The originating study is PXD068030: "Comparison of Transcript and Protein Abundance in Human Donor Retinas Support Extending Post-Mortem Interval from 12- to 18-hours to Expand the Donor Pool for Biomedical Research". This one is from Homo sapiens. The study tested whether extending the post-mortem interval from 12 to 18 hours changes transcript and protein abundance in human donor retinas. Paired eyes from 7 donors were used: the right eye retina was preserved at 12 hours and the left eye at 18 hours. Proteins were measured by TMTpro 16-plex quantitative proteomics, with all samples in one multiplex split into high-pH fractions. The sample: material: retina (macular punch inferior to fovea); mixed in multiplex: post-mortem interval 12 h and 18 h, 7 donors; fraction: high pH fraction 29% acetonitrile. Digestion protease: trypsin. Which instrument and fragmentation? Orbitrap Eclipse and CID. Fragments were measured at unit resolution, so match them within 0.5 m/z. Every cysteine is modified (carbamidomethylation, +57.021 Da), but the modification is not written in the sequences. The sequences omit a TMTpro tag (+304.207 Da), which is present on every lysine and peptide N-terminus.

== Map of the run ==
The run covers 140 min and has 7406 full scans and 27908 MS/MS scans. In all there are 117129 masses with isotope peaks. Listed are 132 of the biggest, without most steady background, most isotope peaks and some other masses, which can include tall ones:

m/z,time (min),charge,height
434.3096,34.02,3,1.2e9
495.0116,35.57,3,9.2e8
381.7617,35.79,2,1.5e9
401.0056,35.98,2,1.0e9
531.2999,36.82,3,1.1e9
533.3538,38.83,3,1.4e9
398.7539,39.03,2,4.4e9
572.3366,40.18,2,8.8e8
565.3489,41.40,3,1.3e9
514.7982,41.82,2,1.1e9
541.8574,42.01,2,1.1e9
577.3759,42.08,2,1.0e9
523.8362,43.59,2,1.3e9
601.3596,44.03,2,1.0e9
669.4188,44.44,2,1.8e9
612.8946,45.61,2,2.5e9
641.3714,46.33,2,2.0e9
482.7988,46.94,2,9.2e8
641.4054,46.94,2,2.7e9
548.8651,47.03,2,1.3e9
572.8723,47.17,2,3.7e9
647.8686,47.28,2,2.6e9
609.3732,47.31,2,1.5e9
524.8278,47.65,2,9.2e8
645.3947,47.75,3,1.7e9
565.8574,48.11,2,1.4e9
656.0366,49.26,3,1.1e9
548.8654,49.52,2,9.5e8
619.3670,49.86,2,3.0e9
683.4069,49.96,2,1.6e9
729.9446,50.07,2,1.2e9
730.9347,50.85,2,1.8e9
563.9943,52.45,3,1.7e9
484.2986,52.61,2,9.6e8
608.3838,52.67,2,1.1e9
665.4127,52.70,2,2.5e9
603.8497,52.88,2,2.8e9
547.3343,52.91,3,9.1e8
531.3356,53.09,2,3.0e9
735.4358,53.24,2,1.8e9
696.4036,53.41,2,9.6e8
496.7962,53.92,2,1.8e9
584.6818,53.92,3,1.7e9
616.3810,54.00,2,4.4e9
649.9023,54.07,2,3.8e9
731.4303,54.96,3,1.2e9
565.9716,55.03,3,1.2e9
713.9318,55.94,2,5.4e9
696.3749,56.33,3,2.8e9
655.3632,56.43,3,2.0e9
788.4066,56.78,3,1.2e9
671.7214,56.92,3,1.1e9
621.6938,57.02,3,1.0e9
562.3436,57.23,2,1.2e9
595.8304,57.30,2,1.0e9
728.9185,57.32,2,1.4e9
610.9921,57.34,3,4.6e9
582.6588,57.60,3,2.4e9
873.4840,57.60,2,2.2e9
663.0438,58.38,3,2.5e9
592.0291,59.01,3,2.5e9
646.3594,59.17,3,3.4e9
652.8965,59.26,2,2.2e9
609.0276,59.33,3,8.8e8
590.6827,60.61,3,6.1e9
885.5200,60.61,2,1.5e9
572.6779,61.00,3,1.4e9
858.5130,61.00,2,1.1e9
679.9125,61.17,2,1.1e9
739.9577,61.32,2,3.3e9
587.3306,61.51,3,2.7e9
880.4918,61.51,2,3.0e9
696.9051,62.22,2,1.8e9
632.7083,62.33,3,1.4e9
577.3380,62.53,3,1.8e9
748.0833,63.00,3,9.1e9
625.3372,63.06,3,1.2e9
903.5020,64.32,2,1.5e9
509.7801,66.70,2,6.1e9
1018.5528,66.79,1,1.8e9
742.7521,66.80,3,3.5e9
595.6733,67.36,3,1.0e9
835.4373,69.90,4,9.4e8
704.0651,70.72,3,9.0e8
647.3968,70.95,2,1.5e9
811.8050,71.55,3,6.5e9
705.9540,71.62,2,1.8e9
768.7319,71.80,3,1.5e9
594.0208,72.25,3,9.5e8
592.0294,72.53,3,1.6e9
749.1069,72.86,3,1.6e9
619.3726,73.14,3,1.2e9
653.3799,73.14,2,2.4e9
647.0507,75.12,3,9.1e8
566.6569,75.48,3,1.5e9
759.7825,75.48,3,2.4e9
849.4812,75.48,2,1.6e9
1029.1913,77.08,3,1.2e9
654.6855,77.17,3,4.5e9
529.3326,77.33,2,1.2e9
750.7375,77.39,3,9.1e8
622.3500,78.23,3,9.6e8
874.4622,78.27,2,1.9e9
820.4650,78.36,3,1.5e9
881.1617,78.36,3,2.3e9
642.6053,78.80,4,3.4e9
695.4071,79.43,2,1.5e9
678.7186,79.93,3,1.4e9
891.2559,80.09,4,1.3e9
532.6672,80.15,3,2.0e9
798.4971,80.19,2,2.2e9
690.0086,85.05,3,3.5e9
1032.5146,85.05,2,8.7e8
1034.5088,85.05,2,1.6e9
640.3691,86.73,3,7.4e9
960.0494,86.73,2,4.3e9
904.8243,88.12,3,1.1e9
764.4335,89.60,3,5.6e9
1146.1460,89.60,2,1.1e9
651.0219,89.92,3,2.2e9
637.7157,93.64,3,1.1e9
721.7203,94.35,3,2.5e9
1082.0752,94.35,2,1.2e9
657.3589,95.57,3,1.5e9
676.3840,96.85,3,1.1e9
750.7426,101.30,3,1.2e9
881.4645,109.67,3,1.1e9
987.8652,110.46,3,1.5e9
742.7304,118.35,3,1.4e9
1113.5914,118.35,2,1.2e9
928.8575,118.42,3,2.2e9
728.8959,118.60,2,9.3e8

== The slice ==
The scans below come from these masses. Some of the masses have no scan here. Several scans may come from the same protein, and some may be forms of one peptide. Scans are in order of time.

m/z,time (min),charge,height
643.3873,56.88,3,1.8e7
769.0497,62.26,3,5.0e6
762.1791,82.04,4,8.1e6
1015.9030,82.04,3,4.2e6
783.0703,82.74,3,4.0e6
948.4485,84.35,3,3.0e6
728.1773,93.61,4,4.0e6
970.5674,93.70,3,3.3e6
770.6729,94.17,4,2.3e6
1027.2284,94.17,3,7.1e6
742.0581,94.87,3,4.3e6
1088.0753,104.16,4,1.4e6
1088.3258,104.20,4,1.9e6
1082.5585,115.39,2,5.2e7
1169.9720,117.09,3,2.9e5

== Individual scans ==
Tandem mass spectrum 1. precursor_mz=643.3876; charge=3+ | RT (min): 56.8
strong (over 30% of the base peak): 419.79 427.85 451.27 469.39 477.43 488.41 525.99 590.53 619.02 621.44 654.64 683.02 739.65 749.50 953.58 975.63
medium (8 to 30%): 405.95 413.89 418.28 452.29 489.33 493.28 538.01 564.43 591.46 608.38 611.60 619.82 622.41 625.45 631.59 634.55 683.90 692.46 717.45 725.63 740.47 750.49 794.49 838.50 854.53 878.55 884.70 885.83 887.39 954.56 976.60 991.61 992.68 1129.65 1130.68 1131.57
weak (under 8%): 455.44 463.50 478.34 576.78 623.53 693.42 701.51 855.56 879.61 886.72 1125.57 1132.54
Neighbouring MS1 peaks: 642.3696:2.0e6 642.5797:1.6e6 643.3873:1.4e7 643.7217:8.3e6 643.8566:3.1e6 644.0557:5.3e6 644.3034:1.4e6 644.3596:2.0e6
Explained peaks: 451.27 y1, 564.43 y2, 621.44 y3, 692.46 y4, 749.50 y5, 878.55 y6, 991.61 y7, 418.28 b1, 701.51 b4, 838.50 b5, 419.79 b5^2, 469.39 b6^2, 525.99 b7^2, 590.53 b8^2, 619.02 b9^2, 654.64 b10^2, 683.02 b11^2, 739.65 b12^2, 452.29 y1 M+1, 622.41 y3 M+1, 693.42 y4 M+1, 750.49 y5 M+1, 879.61 y6 M+1, 992.68 y7 M+1
Match: LPEGHVLEGAGLK
How sure: almost certain
Source protein: Protein AHNAK2 (AHNAK2, Q8IVF2)

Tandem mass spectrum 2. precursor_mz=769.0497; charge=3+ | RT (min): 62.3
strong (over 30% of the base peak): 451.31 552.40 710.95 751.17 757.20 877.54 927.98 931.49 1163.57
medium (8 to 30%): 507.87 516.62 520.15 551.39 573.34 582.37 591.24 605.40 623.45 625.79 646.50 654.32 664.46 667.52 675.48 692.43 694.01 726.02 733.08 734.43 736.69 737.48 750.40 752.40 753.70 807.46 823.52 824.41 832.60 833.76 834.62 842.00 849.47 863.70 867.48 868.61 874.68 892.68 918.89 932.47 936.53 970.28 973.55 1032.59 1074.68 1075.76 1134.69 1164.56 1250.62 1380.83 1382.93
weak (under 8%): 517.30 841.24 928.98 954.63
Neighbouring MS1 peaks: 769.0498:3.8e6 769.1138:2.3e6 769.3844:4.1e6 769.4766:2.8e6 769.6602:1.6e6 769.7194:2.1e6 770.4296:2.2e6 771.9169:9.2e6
Explained peaks: 451.31 y1, 552.40 y2, 623.45 y3, 867.48 y5, 954.63 y6, 931.49 b5, 1032.59 b6, 1163.57 b7, 582.37 b7^2, 1250.62 b8, 625.79 b8^2, 842.00 b12^2, 877.54 b13^2, 927.98 b14^2, 605.40 y3-H2O, 734.43 y4-H2O, 849.47 y5-H2O, 936.53 y6-H2O, 573.34 b7-H2O^2, 667.52 b9-H2O^2, 710.95 b10-H2O^2, 918.89 b14-H2O^2, 932.47 b5 M+1, 1164.56 b7 M+1
Match: CYGFVTMSTSDEATK
How sure: almost certain
Source protein: Scaffold attachment factor B2 (SAFB2, Q14151)

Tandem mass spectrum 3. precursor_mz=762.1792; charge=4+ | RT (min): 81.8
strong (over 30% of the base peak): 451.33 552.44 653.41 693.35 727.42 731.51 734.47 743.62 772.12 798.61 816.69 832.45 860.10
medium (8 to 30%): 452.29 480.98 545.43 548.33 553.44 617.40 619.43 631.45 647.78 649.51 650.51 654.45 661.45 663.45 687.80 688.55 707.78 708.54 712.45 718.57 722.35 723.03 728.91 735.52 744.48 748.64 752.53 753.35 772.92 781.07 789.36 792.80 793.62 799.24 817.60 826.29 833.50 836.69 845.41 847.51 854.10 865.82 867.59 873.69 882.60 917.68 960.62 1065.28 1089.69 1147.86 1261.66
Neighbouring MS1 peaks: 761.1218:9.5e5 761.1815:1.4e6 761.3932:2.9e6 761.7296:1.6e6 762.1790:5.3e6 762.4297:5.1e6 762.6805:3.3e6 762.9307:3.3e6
Explained peaks: 451.33 y1, 552.44 y2, 653.41 y3, 752.53 y4, 867.59 y5, 743.62 y8^2, 836.69 y10^2, 661.45 b4, 847.51 b5, 960.62 b6, 1089.69 b7, 1261.66 b9, 687.80 b10^2, 731.51 b11^2, 781.07 b12^2, 816.69 b13^2, 1147.86 b16^2, 772.12 b12-H2O^2, 452.29 y1 M+1, 553.44 y2 M+1, 654.45 y3 M+1
Match: LDGAWLEGDLSVADKDVTTK
How sure: almost certain
Source protein: Protein AHNAK2 (AHNAK2, Q8IVF2)

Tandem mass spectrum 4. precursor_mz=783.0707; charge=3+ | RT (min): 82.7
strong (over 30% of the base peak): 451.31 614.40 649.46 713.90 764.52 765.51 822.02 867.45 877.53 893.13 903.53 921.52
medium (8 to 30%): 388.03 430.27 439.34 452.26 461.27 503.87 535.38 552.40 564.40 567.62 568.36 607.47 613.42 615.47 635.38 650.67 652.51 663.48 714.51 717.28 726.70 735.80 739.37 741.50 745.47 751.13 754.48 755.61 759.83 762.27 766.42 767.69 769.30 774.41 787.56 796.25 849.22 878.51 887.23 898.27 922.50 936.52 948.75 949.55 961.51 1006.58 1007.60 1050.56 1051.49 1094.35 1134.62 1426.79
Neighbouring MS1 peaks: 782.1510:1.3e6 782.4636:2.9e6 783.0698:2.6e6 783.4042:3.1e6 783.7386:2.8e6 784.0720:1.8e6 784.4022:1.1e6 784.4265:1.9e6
Explained peaks: 451.31 y1, 614.40 y2, 774.41 y3, 921.52 y4, 461.27 y4^2, 1050.56 y5, 607.47 y6^2, 735.80 y8^2, 535.38 b2, 663.48 b3, 764.52 b4, 877.53 b5, 1006.58 b6, 503.87 b6^2, 1134.62 b7, 649.46 b8^2, 1426.79 b9, 713.90 b9^2, 787.56 b10^2, 867.45 b11^2, 903.53 y4-H2O, 635.38 a3, 452.26 y1 M+1, 615.47 y2 M+1, 878.51 b5 M+1, 922.50 y4 M+1, 1007.60 b6 M+1, 1051.49 y5 M+1
Match: MVQTLEQYEFCYK
How sure: almost certain
Source protein: Receptor-type tyrosine-protein phosphatase alpha (PTPRA, P18433) (or a close relative)

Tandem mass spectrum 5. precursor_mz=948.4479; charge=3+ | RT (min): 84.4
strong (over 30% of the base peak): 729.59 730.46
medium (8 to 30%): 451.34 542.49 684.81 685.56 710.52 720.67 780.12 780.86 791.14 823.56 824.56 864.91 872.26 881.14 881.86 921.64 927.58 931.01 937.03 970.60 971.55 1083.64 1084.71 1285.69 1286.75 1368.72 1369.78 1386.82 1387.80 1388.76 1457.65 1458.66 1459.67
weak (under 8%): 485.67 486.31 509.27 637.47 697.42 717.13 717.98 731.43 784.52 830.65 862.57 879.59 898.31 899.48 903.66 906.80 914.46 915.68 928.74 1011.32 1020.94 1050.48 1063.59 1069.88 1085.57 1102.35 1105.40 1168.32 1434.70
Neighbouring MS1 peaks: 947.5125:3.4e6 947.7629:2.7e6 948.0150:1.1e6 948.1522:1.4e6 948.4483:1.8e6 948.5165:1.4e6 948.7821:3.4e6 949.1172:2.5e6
Explained peaks: 509.27 y5, 697.42 y7, 784.52 y8, 898.31 y10, 1457.65 y17, 729.59 y17^2, 780.12 y18^2, 881.14 y20^2, 710.52 b3, 970.60 b5, 1083.64 b6, 542.49 b6^2, 1285.69 b8, 1386.82 b9, 1168.32 b21^2, 1368.72 b9-H2O, 1369.78 b9-NH3, 862.57 b14-H2O^2, 823.56 b4 or y19^2, 971.55 b5 M+1, 1286.75 b8 M+1, 1387.80 b9 M+1
Match: YIELFLN(+0.98)STPGGGSGM(+15.99)GGSGMGGYGR
How sure: more likely than not
Competing matches: YIELFLN(+0.98)STP(+15.99)GGGSGMGGSGMGGYGR (less likely)
Same sequence; the site is what is uncertain.
Source protein: Heterogeneous nuclear ribonucleoprotein H3 (HNRNPH3, P31942), if the peptide is right

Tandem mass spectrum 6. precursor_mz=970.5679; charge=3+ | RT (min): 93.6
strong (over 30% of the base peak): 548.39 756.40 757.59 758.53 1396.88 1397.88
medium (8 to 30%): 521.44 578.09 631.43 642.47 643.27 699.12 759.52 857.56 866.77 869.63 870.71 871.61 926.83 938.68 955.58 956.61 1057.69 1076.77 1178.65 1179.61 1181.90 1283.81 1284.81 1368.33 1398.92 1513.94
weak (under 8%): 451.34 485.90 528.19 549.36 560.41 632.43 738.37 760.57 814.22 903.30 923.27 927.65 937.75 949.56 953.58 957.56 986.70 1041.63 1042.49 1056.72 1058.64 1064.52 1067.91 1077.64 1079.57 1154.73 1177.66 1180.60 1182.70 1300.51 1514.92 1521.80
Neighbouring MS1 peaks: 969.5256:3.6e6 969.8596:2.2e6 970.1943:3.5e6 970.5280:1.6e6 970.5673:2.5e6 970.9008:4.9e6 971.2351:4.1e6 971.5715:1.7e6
Explained peaks: 451.34 y1, 548.39 y2, 758.53 y4, 871.61 y5, 986.70 y6, 1057.69 y7, 1513.94 y12, 757.59 y12^2, 814.22 y13^2, 560.41 b3, 631.43 b4, 857.56 b6, 1041.63 b8, 521.44 b8^2, 1154.73 b9, 578.09 b9^2, 1283.81 b10, 642.47 b10^2, 1396.88 b11, 699.12 b11^2, 1076.77 b19^2, 1181.90 b21^2, 869.63 y14-H2O^2, 549.36 y2 M+1, 632.43 b4 M+1, 759.52 y4 M+1, 1042.49 b8 M+1, 1058.64 y7 M+1, 1284.81 b10 M+1, 1397.88 b11 M+1, 1514.92 y12 M+1
Match: AALAPELALEIPSGSQADIPLPK
How sure: almost certain
Source protein: Protein AHNAK2 (AHNAK2, Q8IVF2)

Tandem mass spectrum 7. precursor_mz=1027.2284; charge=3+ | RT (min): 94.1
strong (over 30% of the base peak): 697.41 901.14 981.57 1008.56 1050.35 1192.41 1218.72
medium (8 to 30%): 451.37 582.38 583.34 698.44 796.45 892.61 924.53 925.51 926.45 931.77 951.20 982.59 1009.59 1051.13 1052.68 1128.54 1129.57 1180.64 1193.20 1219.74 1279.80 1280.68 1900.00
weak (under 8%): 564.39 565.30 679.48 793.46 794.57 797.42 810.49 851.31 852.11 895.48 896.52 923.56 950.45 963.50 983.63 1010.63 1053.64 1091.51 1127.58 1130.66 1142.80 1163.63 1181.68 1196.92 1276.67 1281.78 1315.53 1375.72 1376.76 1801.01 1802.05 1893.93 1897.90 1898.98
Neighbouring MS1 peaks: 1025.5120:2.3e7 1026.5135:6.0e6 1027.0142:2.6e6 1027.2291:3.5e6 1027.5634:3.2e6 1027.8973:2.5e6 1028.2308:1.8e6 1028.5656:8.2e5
Explained peaks: 451.37 y1, 582.38 y2, 697.41 y3, 796.45 y4, 924.53 y5, 981.57 y6, 1052.68 y7, 1180.64 y8, 1279.80 y9, 931.77 y15^2, 895.48 b5, 1008.56 b6, 1218.72 b8, 1801.01 b14, 901.14 b14^2, 1900.00 b15, 950.45 b15^2, 1050.35 b17^2, 1142.80 b19^2, 1192.41 b20^2, 564.39 y2-H2O, 565.30 y2-NH3, 679.48 y3-H2O, 963.50 y6-H2O, 1163.63 y8-NH3, 698.44 y3 M+1, 797.42 y4 M+1, 896.52 b5 M+1, 925.51 y5 M+1, 982.59 y6 M+1, 1009.59 b6 M+1, 1053.64 y7 M+1, 1181.68 y8 M+1, 1219.74 b8 M+1, 1280.68 y9 M+1, 1802.05 b14 M+1
Match: TTDLCIPLPSADLVVQAGQVDMK
How sure: almost certain
Source protein: Protein AHNAK2 (AHNAK2, Q8IVF2)

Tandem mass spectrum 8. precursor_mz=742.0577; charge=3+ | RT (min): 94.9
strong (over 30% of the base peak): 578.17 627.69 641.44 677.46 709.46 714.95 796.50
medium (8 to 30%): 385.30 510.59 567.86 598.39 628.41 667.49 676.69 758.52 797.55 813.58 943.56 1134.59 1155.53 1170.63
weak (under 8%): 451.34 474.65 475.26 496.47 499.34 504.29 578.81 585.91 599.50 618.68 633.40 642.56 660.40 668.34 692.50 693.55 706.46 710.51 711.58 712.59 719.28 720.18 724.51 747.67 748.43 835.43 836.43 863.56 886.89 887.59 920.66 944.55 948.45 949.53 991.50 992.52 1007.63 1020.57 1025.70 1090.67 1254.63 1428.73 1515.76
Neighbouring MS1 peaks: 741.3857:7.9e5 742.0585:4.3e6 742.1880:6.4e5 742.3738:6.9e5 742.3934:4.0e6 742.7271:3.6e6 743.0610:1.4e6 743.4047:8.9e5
Explained peaks: 385.30 y3, 499.34 y4, 709.46 y6, 796.50 y7, 943.56 y8, 1090.67 y9, 949.53 b6, 1020.57 b7, 1134.59 b8, 567.86 b8^2, 641.44 b9^2, 1428.73 b10, 714.95 b10^2, 1515.76 b11, 758.52 b11^2, 863.56 b13^2, 920.66 b14^2, 1025.70 b16^2, 692.50 y6-NH3, 992.52 a7, 710.51 y6 M+1, 797.55 y7 M+1, 944.55 y8 M+1
Match: ATEN(+0.98)DIANFFSPLNPIR
How sure: more likely than not
Competing matches: ATENDIAN(+0.98)FFSPLNPIR (less likely)
Same sequence; the site is what is uncertain.
Source protein: Heterogeneous nuclear ribonucleoprotein H3 (HNRNPH3, P31942), if the peptide is right

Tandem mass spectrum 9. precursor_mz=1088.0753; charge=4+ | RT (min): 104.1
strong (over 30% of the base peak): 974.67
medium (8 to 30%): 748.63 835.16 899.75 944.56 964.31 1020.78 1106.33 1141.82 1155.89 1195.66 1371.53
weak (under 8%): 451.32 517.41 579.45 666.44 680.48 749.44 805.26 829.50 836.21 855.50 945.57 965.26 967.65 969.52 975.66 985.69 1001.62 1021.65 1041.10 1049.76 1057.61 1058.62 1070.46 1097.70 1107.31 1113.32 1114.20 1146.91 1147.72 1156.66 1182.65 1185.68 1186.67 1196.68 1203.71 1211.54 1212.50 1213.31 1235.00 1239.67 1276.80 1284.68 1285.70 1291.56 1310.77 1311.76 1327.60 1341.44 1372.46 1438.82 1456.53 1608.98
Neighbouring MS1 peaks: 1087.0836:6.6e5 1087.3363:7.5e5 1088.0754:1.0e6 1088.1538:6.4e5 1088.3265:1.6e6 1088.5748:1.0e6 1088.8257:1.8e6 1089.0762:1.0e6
Explained peaks: 451.32 y1, 579.45 y2, 666.44 y3, 829.50 y4, 944.56 y5, 1057.61 y6, 1185.68 y7, 1284.68 y8, 835.16 y12^2, 899.75 y13^2, 964.31 y14^2, 1020.78 y15^2, 1371.53 y21^2, 517.41 b2, 680.48 b3, 967.65 b6, 1195.66 b8, 1310.77 b9, 1438.82 b10, 748.63 b11^2, 1608.98 b12, 1106.33 b17^2, 1155.89 b18^2, 1276.80 b20^2, 945.57 y5 M+1, 1196.68 b8 M+1, 1285.70 y8 M+1, 1311.76 b9 M+1
Match: IVYSSLDLDQGLCNSQLVLEEPSSIVQLDYSQK
How sure: almost certain
Source protein: Tectonin beta-propeller repeat-containing protein 2 (TECPR2, O15040)

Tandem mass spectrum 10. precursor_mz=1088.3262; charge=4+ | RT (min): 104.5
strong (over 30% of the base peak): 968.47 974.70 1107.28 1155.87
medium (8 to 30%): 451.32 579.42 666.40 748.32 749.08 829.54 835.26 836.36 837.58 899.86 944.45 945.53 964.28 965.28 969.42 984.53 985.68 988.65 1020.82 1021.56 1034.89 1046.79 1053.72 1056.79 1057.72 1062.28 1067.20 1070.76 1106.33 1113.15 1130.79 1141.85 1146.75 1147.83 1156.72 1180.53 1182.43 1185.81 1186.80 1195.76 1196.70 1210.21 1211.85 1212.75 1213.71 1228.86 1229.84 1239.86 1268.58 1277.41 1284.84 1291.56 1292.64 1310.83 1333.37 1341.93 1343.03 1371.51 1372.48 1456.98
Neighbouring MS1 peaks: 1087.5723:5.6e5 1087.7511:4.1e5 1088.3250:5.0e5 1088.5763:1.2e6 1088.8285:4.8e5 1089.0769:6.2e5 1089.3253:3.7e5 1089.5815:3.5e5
Explained peaks: 451.32 y1, 579.42 y2, 666.40 y3, 829.54 y4, 944.45 y5, 1057.72 y6, 1185.81 y7, 1284.84 y8, 1291.56 y20^2, 1371.51 y21^2, 1195.76 b8, 1310.83 b9, 1106.33 b17^2, 1155.87 b18^2, 1146.75 b18-H2O^2, 945.53 y5 M+1, 1196.70 b8 M+1
Match: IVYSSLDLDQGLCNSQLVLEEPSSIVQLDYSQK via the M+1 peak
How sure: highly likely
Source protein: Tectonin beta-propeller repeat-containing protein 2 (TECPR2, O15040)

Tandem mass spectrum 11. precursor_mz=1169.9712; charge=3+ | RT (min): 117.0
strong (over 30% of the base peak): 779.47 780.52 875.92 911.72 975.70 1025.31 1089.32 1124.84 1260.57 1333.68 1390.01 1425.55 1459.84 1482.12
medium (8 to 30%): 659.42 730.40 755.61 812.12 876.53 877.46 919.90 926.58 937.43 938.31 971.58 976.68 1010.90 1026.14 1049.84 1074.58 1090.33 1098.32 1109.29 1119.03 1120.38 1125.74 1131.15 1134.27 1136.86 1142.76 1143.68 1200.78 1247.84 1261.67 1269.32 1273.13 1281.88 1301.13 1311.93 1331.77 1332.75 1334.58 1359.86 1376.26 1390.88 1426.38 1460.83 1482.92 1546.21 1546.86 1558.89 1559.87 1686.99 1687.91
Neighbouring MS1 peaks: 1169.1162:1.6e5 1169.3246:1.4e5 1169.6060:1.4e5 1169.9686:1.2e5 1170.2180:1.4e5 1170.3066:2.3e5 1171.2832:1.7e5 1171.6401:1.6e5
Explained peaks: 659.42 y5, 730.40 y6, 971.58 y8, 1260.57 y11, 1331.77 y12, 1459.84 y13, 1558.89 y14, 1686.99 y15, 755.61 b12^2, 812.12 b13^2, 875.92 b14^2, 911.72 b15^2, 975.70 b16^2, 1025.31 b17^2, 1089.32 b18^2, 1124.84 b19^2, 1333.68 b23^2, 1390.01 b24^2, 1425.55 b25^2, 1482.12 b26^2, 1546.21 b27^2, 926.58 a7, 1261.67 y11 M+1, 1332.75 y12 M+1, 1460.83 y13 M+1, 1559.87 y14 M+1, 1687.91 y15 M+1
Match: GEVGHLGLALEELQAQVQATSTQLALEELR
How sure: highly likely
Source protein: Isoform 2 of Optic atrophy 3 protein (OPA3, Q9H6K4-2)

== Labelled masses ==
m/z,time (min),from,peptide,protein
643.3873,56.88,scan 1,LPEGHVLEGAGLK,AHNAK2
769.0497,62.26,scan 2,CYGFVTMSTSDEATK,SAFB2
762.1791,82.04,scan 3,LDGAWLEGDLSVADKDVTTK,AHNAK2
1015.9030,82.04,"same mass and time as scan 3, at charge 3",LDGAWLEGDLSVADKDVTTK,AHNAK2
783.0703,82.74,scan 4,MVQTLEQYEFCYK,PTPRA (or a close relative)
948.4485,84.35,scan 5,YIELFLN(+0.98)STPGGGSGM(+15.99)GGSGMGGYGR (uncertain),"HNRNPH3, if the peptide is right"
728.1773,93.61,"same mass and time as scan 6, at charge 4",AALAPELALEIPSGSQADIPLPK,AHNAK2
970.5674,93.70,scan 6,AALAPELALEIPSGSQADIPLPK,AHNAK2
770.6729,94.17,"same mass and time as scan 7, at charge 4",TTDLCIPLPSADLVVQAGQVDMK,AHNAK2
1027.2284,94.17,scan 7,TTDLCIPLPSADLVVQAGQVDMK,AHNAK2
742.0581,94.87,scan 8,ATEN(+0.98)DIANFFSPLNPIR (uncertain),"HNRNPH3, if the peptide is right"
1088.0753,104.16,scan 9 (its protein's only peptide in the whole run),IVYSSLDLDQGLCNSQLVLEEPSSIVQLDYSQK,TECPR2 (rests on one peptide)
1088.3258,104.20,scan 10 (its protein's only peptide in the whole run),IVYSSLDLDQGLCNSQLVLEEPSSIVQLDYSQK via the M+1 peak,TECPR2 (rests on one peptide)
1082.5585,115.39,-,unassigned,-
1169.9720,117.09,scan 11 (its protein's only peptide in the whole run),GEVGHLGLALEELQAQVQATSTQLALEELR,OPA3 (rests on one peptide)

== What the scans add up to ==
- Scans 1, 3, 6 and 7: 4 peptides of Protein AHNAK2 (AHNAK2, Q8IVF2). These scans cover residues 1868-1890, 2460-2479, 3211-3223 and 4802-4824 of its 5795 residues.